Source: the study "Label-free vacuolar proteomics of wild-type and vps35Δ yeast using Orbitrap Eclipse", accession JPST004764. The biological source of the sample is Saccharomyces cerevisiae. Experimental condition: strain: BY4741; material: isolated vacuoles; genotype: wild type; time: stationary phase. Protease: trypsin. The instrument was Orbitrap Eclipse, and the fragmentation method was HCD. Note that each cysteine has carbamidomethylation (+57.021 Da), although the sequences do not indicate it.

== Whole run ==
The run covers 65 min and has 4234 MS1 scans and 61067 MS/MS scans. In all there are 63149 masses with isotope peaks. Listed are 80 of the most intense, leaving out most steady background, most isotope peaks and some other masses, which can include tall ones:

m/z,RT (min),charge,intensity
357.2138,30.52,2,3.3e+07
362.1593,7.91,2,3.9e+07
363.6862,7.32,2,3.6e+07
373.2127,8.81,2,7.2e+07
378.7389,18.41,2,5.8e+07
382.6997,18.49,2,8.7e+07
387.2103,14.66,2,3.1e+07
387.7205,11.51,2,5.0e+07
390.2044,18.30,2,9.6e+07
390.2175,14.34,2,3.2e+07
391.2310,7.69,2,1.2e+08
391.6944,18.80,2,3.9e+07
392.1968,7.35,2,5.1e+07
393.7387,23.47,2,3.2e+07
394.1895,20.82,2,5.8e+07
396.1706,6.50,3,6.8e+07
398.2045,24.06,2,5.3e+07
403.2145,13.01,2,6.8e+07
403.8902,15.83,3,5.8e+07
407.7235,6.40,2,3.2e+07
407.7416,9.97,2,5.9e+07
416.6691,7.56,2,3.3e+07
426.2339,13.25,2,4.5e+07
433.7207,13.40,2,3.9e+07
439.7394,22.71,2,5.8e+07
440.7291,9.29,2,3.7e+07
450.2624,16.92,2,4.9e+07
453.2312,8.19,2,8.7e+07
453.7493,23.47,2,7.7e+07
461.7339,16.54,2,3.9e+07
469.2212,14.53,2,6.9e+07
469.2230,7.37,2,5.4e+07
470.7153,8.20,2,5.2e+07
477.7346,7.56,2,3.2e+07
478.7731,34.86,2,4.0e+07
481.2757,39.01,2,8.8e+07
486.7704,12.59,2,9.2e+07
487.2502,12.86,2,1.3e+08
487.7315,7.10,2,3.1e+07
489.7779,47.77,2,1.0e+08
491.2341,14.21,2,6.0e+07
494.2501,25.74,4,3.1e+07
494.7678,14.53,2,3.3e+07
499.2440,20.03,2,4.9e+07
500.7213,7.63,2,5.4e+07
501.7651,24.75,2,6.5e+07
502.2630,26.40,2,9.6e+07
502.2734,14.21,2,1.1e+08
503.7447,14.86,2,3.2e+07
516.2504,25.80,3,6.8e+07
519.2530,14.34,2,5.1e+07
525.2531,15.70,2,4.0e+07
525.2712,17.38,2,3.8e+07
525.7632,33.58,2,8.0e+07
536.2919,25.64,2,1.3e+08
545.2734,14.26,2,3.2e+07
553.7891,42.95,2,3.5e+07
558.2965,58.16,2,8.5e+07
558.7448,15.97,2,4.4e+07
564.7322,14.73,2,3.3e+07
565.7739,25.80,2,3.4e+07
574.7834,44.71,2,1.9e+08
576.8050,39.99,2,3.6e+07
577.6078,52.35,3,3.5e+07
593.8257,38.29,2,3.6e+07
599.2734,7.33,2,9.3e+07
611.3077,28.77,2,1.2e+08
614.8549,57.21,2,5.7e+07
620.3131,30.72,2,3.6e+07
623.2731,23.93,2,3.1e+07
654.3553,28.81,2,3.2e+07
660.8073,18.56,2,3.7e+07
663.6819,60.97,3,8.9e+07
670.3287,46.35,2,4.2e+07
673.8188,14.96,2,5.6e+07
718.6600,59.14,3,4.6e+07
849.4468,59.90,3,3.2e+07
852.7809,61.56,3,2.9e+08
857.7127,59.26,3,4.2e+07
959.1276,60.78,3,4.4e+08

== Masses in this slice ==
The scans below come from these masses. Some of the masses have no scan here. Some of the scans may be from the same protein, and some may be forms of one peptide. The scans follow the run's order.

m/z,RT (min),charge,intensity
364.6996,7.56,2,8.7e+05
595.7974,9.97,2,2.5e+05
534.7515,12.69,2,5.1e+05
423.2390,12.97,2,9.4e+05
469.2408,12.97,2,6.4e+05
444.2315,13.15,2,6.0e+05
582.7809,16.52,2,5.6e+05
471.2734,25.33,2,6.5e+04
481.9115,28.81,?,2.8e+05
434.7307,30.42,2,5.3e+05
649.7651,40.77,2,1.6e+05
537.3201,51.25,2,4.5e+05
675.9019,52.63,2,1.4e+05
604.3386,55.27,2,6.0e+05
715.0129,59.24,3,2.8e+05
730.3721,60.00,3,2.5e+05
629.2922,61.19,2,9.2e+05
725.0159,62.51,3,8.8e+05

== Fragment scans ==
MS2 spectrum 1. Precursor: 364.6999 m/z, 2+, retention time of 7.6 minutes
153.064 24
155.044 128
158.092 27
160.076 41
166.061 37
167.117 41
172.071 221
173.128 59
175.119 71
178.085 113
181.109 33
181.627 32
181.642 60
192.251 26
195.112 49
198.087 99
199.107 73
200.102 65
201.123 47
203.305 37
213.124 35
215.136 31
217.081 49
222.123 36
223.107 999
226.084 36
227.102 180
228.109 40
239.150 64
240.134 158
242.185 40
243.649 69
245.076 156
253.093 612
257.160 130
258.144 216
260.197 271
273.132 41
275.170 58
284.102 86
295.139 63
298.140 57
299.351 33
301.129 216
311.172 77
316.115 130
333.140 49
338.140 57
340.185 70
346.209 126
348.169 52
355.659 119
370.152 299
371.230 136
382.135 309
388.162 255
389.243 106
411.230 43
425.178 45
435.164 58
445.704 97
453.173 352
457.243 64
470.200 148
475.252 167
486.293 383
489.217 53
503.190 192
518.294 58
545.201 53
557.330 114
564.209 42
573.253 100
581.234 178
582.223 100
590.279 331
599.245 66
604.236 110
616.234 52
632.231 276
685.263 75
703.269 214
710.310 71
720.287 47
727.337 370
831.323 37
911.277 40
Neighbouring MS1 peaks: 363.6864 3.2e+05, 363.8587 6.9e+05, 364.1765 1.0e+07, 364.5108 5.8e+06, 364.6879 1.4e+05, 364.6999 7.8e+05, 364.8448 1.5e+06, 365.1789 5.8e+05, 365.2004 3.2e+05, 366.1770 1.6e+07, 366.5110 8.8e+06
Rank 1: GNAPELK
Assignment confidence: highly likely
From: Vacuolar protein sorting-associated protein 41 (VPS41, P38959)
Explained peaks:
ion	m/z
b2-NH3+	155.044
b2+	172.071
b3-NH3+	226.084
y2-H2O+	242.185
y4++	243.649
y2+	260.197
y3-H2O+	371.230
y3+	389.243
y4+	486.293
y5+	557.330

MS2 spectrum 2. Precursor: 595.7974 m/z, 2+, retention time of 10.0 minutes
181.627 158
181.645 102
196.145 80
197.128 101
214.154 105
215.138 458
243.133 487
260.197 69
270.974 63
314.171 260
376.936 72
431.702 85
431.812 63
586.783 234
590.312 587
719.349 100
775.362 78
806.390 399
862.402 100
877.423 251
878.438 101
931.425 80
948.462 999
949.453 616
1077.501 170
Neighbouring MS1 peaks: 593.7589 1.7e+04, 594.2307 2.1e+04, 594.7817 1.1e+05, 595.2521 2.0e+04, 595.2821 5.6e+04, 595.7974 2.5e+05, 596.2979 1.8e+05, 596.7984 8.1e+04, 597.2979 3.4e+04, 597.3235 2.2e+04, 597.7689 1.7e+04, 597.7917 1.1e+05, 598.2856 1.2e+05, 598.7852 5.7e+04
Rank 1: IEAASEPTASSK
Assignment confidence: almost certain
From: Vacuolar protein sorting-associated protein 41 (VPS41, P38959)
Explained peaks:
ion	m/z
a2+	215.138
b2+	243.133
b3+	314.171
y6+	590.312
y7+	719.349
y8+	806.390
y9+	877.423
y10-NH3+	931.425
y10+	948.462
y11+	1077.501

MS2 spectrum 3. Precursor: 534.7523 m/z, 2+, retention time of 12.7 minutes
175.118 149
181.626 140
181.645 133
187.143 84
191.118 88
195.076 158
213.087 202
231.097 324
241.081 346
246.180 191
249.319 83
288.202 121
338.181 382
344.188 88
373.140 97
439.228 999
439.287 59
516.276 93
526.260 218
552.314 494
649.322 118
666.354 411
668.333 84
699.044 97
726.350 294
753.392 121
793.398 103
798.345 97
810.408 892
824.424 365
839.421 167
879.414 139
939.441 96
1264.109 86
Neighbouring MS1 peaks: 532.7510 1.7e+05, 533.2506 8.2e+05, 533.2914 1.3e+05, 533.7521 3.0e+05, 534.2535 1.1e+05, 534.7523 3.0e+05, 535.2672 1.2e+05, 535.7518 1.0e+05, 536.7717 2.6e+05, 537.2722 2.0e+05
Rank 1: EEGSNITYR
Assignment confidence: almost certain
From: Vacuolar protein sorting-associated protein 41 (VPS41, P38959)
Explained peaks:
ion	m/z
y1+	175.118
a2+	231.097
b2-H2O+	241.081
y2+	338.181
y3+	439.228
y4+	552.314
y5-NH3+	649.322
y5+	666.354
y6+	753.392
y7+	810.408
y8+	939.441

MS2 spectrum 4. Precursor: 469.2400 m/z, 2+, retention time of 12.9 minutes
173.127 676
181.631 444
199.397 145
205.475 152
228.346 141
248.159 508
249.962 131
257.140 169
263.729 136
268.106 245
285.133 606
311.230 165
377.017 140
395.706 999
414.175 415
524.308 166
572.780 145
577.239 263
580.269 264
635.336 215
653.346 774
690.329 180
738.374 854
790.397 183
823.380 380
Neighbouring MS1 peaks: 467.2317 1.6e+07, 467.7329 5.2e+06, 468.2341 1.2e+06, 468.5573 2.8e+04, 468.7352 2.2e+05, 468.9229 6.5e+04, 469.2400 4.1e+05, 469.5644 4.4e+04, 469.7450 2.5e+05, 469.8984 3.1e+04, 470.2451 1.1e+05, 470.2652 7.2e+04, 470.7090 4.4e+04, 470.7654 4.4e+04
Rank 1: FHEYITK
Assignment confidence: almost certain
From: Vacuolar protein sorting-associated protein 41 (VPS41, P38959)
Explained peaks:
ion	m/z
y2+	248.159
a2+	257.140
b2+	285.133
y6++	395.706
b3+	414.175
y4+	524.308
b4+	577.239
y5-H2O+	635.336
y5+	653.346
b5+	690.329
y6+	790.397

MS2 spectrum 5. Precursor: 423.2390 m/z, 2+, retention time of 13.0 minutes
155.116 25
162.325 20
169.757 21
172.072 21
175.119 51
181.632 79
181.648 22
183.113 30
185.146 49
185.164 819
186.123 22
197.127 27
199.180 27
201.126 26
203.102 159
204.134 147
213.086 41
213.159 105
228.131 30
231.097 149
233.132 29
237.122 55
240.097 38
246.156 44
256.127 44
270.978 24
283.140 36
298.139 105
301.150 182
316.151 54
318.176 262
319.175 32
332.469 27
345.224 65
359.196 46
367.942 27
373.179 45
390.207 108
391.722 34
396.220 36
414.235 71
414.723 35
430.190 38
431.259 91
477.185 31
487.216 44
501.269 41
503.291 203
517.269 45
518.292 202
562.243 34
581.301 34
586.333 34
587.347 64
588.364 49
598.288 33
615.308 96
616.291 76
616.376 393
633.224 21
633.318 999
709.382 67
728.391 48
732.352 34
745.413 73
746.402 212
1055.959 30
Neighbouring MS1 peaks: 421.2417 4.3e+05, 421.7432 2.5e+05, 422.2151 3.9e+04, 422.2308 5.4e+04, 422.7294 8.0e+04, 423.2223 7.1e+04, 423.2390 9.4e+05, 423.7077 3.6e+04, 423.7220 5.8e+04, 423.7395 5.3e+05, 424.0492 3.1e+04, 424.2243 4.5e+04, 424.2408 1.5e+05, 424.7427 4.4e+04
Rank 1: VIDSLNGK
Assignment confidence: almost certain
From: V-type proton ATPase subunit a, Golgi isoform (STV1, P37296)
Explained peaks:
ion	m/z
internal-NG	172.072
a2+	185.164
y2-H2O+	186.123
y2+	204.134
b2+	213.159
internal-IDS-H2O	298.139
y3-NH3+	301.150
internal-IDS	316.151
y3+	318.176
prec-H2O++	414.235
prec-NH3++	414.723
internal-DSLN	430.190
y4+	431.259
y5-NH3+	501.269
y5+	518.292
y6-H2O+	615.308
y6-NH3+	616.291
y6+	633.318
y7-H2O+	728.391
y7+	746.402

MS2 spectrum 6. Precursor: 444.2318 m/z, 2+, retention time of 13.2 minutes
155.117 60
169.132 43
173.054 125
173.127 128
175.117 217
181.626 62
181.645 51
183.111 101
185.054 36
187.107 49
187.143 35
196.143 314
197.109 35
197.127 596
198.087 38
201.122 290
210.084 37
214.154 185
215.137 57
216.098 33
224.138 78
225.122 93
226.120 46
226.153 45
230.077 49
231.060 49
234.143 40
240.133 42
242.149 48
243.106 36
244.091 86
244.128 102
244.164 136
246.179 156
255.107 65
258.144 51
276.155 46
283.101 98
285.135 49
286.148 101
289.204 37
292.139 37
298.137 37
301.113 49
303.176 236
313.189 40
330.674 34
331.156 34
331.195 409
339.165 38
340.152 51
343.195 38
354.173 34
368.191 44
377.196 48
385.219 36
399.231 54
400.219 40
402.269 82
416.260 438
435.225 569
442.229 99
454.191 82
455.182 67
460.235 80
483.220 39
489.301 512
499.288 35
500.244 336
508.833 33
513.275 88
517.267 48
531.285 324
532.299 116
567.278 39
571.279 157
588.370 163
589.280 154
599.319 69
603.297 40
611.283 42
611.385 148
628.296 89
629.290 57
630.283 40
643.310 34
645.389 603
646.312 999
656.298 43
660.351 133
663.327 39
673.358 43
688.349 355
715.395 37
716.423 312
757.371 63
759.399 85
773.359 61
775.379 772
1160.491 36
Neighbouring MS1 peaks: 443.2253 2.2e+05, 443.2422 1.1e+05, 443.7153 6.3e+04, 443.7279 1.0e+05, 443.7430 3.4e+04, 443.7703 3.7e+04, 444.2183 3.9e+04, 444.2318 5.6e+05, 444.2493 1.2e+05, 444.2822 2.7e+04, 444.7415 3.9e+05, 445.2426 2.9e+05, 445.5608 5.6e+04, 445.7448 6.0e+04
Rank 1: QIDDLQR
Assignment confidence: almost certain
From: V-type proton ATPase subunit a, Golgi isoform (STV1, P37296)
Explained peaks:
ion	m/z
y1+	175.117
a2+	214.154
b2-H2O+	224.138
b2-NH3+	225.122
b2+	242.149
y2-NH3+	286.148
y2+	303.176
b3-H2O+	339.165
b3-NH3+	340.152
y3-NH3+	399.231
y3+	416.260
prec-H2O++	435.225
b4-H2O+	454.191
y4-H2O+	513.275
y4+	531.285
b5-H2O+	567.278
y5-H2O+	628.296
y5-NH3+	629.290
y5+	646.312
y6+	759.399
Apparently also in the isolation window: GDAGVSGVVK [z=2] - b2+ 173.054, b3+ 244.091, y2+ 246.179, b4+ 301.113, y4+ 402.269, y5+ 489.301, y6+ 588.370, y7+ 645.389, y8+ 716.423

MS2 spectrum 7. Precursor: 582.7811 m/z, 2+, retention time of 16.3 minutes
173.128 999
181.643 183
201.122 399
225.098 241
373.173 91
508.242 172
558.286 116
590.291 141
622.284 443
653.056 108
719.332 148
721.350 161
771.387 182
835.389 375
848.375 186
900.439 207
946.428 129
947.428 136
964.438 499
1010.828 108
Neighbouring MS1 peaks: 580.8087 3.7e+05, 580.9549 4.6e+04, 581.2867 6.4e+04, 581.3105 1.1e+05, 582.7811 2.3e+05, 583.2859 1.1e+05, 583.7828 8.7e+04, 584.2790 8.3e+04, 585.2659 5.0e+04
Rank 1: SLENVNDM[+15.9949]VK
Assignment confidence: almost certain
From: V-type proton ATPase subunit a, Golgi isoform (STV1, P37296)
Explained peaks:
ion	m/z
a2+	173.128
b2+	201.122
y4+	508.242
y5-CH4SO+	558.286
y5+	622.284
y6+	721.350
y7+	835.389
y8-CH4SO+	900.439
y8-H2O+	946.428
y8-H2O+ M+1	947.428
y8+	964.438

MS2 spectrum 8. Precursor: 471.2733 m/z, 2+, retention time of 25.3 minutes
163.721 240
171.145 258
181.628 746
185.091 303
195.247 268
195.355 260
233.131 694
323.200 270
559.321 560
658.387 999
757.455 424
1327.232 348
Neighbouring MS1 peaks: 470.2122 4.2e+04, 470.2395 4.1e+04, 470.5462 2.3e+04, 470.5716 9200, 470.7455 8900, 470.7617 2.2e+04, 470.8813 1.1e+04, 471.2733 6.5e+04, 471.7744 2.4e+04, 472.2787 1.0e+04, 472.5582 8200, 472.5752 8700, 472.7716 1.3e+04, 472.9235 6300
Rank 1: SPVVDGIVR
Assignment confidence: highly likely
From: Inositol hexakisphosphate and diphosphoinositol-pentakisphosphate kinase (VIP1, Q06685)
Explained peaks:
ion	m/z
b2+	185.091
y5+	559.321
y6+	658.387
y7+	757.455

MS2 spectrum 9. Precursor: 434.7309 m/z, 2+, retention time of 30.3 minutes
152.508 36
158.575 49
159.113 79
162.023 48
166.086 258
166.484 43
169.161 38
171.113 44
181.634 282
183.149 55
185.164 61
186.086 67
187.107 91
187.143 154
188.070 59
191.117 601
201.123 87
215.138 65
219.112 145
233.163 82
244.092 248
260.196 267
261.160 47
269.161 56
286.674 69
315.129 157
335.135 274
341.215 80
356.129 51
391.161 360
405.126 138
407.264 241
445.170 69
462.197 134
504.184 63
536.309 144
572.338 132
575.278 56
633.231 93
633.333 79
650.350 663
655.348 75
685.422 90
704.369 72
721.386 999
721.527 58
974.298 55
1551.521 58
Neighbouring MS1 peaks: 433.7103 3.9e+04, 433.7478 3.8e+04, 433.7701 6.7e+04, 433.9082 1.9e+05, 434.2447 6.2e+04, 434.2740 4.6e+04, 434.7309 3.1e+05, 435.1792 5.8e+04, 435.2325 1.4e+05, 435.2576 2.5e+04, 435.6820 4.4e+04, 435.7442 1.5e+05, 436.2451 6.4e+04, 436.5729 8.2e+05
Rank 1: FANEFLK
Assignment confidence: almost certain
From: Vacuolar protein sorting-associated protein 41 (VPS41, P38959)
Explained peaks:
ion	m/z
internal-AN	186.086
a2+	191.117
b2+	219.112
internal-FL-CO	233.163
internal-NE	244.092
y2+	260.196
internal-FL	261.160
internal-ANE	315.129
internal-NEF	391.161
y3+	407.264
b4-NH3+	445.170
b4+	462.197
y4+	536.309
y5+	650.350
y6+	721.386

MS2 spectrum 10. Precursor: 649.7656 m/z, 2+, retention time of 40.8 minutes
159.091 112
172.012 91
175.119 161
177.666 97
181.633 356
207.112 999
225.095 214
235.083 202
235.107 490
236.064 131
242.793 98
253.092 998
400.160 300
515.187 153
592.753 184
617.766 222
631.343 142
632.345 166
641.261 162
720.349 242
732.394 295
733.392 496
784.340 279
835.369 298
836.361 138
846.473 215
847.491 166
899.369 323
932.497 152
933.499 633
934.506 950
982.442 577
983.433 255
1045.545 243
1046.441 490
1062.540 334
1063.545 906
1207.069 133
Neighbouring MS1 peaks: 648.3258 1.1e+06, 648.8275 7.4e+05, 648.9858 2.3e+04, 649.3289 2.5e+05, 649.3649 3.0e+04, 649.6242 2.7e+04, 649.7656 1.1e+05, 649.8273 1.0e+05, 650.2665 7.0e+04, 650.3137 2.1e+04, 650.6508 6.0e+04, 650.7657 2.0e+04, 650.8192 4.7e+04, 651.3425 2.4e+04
Rank 1: DHFDWFM[+15.9949]ER
Assignment confidence: almost certain
From: Vacuolar protein sorting-associated protein 41 (VPS41, P38959)
Explained peaks:
ion	m/z
imm(W)	159.091
y1+	175.119
a2+	225.095
b2-H2O+	235.083
b2+	253.092
b3+	400.160
b4+	515.187
prec-CH4SO++	617.766
y5-CH4SO+	720.349
y5+	784.340
y6-CH4SO+	835.369
y6+	899.369
y7-CH4SO+	982.442
y7+	1046.441

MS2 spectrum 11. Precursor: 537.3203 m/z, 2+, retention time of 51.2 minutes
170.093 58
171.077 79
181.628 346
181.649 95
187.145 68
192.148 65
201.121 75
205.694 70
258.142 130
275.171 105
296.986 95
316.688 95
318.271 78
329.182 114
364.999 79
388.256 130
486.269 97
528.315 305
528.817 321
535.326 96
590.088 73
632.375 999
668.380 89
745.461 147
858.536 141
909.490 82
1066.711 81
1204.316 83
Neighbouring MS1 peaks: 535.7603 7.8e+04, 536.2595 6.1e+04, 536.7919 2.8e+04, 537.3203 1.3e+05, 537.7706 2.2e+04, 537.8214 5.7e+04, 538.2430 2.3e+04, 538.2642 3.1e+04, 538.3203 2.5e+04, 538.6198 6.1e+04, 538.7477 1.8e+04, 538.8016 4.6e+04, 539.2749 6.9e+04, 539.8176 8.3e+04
Rank 1: QSLLPFLQK
Assignment confidence: almost certain
From: Vacuolar protein sorting-associated protein 41 (VPS41, P38959)
Explained peaks:
ion	m/z
y2-NH3+	258.142
y2+	275.171
y5++	316.688
b3+	329.182
y3+	388.256
internal-PFLQ	486.269
prec-H2O++	528.315
prec-NH3++	528.817
y4+	535.326
y5+	632.375
b6-H2O+	668.380
y6+	745.461
y7+	858.536

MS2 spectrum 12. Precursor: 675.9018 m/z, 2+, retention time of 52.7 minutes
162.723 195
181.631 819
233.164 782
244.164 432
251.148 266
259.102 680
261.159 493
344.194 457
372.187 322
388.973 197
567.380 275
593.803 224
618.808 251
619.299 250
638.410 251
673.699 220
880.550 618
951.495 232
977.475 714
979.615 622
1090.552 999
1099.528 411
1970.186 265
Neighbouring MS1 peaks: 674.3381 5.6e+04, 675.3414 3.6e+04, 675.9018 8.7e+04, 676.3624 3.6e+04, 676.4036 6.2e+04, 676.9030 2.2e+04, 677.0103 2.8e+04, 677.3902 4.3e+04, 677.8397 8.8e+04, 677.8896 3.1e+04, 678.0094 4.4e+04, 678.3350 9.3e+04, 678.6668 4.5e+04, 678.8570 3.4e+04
Rank 1: SGNIVEIAPLIPK
Assignment confidence: highly likely
From: Vacuolar protein sorting-associated protein 41 (VPS41, P38959)
Explained peaks:
ion	m/z
y2+	244.164
b3+	259.102
a4+	344.194
b4+	372.187
y5+	567.380
y8+	880.550
y9+	979.615

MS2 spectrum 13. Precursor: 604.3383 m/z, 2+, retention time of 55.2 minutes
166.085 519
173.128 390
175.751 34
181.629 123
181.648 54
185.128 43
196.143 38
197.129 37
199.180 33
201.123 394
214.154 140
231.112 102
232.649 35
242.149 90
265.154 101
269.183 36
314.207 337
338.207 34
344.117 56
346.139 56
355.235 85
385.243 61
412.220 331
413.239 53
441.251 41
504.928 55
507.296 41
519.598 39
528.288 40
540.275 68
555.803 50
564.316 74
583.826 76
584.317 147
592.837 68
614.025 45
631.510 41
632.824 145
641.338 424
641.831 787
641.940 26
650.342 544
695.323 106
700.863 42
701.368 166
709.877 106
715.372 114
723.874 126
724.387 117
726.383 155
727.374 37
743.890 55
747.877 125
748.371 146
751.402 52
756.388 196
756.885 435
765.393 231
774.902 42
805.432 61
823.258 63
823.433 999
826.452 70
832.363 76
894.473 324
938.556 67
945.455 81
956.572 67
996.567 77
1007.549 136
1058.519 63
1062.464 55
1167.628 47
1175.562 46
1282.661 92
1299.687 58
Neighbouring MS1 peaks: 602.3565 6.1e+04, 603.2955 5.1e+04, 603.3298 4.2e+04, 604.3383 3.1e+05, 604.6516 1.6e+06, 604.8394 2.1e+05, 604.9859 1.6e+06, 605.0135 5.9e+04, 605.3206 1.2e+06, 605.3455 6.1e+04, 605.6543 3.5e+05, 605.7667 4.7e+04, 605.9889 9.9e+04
Rank 1: SLLAPPTSFFK
Assignment confidence: almost certain
From: Sec sixty-one protein homolog (SSH1, P38353)
Explained peaks:
ion	m/z
a2+	173.128
b2+	201.123
b3+	314.207
b4+	385.243
y7++	412.220
y3+	441.251
y4+	528.288
y6+	726.383
y7-H2O+	805.432
y7+	823.433
y8+	894.473
y9+	1007.549

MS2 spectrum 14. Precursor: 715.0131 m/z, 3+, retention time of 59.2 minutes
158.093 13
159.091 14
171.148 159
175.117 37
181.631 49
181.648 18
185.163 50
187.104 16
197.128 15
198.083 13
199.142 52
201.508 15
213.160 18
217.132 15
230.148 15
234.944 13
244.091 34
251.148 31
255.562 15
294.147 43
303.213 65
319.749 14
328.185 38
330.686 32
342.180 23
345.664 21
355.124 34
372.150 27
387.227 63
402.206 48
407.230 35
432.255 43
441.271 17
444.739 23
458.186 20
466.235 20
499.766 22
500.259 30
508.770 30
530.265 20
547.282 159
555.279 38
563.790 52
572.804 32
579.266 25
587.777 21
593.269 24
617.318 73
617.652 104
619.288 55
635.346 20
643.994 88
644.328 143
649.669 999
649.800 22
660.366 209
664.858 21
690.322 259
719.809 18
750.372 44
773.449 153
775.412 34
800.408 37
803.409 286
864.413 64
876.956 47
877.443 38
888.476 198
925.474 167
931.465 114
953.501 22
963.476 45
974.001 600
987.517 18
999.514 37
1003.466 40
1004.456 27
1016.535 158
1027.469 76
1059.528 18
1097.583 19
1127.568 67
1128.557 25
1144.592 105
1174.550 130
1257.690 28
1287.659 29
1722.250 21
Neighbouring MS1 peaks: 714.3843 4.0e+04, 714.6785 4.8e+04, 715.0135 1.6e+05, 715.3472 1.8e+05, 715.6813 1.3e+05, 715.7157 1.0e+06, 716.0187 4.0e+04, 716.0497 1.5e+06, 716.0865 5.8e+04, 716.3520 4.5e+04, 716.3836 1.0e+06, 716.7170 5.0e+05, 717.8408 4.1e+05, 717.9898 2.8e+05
Rank 1: IVDLFNGDEIYNDEVIM[+15.9949]K
Assignment confidence: highly likely
From: Vacuolar protein sorting-associated protein 41 (VPS41, P38959)
Explained peaks:
ion	m/z
a2+	185.163
b2+	213.160
y2-CH4SO+	230.148
y2+	294.147
b3+	328.185
y3+	407.230
b4+	441.271
y5+	635.346
y6+	750.372
y7-CH4SO+	800.408
y7+	864.413
y8-CH4SO+	963.476
b9+	1003.466
y8+	1027.469

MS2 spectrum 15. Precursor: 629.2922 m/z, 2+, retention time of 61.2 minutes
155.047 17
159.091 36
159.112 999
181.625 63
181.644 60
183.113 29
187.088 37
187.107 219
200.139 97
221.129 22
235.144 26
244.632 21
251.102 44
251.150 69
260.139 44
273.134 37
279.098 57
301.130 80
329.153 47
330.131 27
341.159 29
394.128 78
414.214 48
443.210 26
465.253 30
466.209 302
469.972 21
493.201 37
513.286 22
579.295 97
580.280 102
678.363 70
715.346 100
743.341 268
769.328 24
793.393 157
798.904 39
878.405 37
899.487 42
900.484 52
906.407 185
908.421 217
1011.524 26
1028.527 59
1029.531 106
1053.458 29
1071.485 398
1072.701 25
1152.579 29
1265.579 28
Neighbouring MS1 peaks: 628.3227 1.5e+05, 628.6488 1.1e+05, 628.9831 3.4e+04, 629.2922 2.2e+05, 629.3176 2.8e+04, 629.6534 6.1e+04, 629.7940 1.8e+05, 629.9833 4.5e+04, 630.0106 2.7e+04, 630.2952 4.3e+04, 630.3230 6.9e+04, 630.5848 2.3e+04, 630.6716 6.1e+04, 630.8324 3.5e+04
Rank 1: SVYDDVLHYF
Assignment confidence: almost certain
From: Vacuolar protein sorting-associated protein 41 (VPS41, P38959)
Explained peaks:
ion	m/z
a2+	159.112
b2+	187.107
internal-YD-CO	251.102
internal-LH	251.150
internal-HY-CO	273.134
internal-YD	279.098
internal-HY	301.130
y2+	329.153
internal-DDV	330.131
internal-YDD	394.128
internal-LHY	414.214
y3+	466.209
internal-VLHY	513.286
y4+	579.295
y5+	678.363
y6+	793.393
y7+	908.421
y8-H2O+	1053.458
y8+	1071.485

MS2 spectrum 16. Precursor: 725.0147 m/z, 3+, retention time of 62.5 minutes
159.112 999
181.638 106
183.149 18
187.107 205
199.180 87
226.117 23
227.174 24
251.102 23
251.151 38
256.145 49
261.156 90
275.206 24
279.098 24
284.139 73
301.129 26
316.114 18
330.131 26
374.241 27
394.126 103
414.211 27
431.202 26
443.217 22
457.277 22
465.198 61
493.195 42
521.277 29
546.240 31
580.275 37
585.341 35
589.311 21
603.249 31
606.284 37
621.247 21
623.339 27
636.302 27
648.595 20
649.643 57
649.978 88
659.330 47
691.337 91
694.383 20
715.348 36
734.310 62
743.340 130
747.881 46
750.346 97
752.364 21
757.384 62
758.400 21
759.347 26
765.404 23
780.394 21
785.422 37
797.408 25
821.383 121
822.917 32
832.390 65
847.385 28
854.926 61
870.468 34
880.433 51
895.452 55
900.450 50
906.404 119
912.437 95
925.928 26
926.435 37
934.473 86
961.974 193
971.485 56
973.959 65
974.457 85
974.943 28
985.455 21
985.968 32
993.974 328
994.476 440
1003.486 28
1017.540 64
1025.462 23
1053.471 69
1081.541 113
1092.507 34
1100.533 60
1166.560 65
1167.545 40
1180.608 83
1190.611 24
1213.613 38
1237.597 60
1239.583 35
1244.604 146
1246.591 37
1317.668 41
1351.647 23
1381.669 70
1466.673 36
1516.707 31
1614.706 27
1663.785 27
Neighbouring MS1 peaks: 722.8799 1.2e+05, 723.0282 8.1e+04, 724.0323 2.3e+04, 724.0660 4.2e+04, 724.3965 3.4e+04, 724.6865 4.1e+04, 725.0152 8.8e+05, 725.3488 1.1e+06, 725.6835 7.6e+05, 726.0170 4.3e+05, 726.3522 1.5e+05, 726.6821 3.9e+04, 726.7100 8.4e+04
Against scan 15, this peptide measures about 915.45 Da heavier. Shared peaks include scan 15's b2+. Shifted by that mass: that scan's y2+ to 1244.604 (y10+ here), y3+ to 1381.669 (y11+ here).
Rank 1: SVYDDVLHYFLANDM[+15.9949]INK
Assignment confidence: almost certain
From: Vacuolar protein sorting-associated protein 41 (VPS41, P38959)
Explained peaks:
ion	m/z
a2+	159.112
b2+	187.107
internal-YD-CO	251.102
internal-LH	251.151
y2+	261.156
internal-YD	279.098
internal-HY	301.129
internal-DDV	330.131
y3+	374.241
internal-YDD	394.126
internal-DDVL	443.217
y4-CH4SO+	457.277
b4+	465.198
internal-VYDD	493.195
y4+	521.277
y5+	636.302
y11++	691.337
y12++	747.881
y6+	750.346
y7-CH4SO+	757.384
y13++	797.408
y7+	821.383
y14++	854.926
y8-CH4SO+	870.468
y15++	912.437
y8+	934.473
y16-CH4SO++	961.974
y16-NH3++	985.455
y16++	993.974
y16++ M+1	994.476
y9-CH4SO+	1017.540
y9+	1081.541
b9+	1092.507
y10-CH4SO+	1180.608
b10+	1239.583
y10+	1244.604
y11-CH4SO+	1317.668
y11+	1381.669

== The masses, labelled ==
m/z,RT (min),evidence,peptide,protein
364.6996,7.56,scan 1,GNAPELK,VPS41
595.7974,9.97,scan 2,IEAASEPTASSK,VPS41
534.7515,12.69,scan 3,EEGSNITYR,VPS41
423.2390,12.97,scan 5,VIDSLNGK,STV1
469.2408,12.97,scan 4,FHEYITK,VPS41
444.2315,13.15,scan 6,QIDDLQR,STV1
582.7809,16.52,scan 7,SLENVNDM[+15.9949]VK,STV1
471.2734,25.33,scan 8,SPVVDGIVR,VIP1
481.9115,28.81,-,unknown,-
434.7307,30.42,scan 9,FANEFLK,VPS41
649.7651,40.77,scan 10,DHFDWFM[+15.9949]ER,VPS41
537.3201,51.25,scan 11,QSLLPFLQK,VPS41
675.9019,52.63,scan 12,SGNIVEIAPLIPK,VPS41
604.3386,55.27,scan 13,SLLAPPTSFFK,SSH1
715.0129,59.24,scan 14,IVDLFNGDEIYNDEVIM[+15.9949]K,VPS41
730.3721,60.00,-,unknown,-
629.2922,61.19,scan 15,SVYDDVLHYF,VPS41
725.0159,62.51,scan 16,SVYDDVLHYFLANDM[+15.9949]INK,VPS41

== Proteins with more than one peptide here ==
- Scans 1, 2, 3, 4, 9, 10, 11, 12, 14, 15 and 16: 11 peptides of Vacuolar protein sorting-associated protein 41 (VPS41, P38959). These scans cover residues 440-464, 505-513, 592-604, 611-635, 654-674, 814-822 and 961-967 of its 992 residues.
- Scans 5, 6 and 7: 3 peptides of V-type proton ATPase subunit a, Golgi isoform (STV1, P37296). These scans cover residues 112-121, 303-310 and 328-334 of its 890 residues.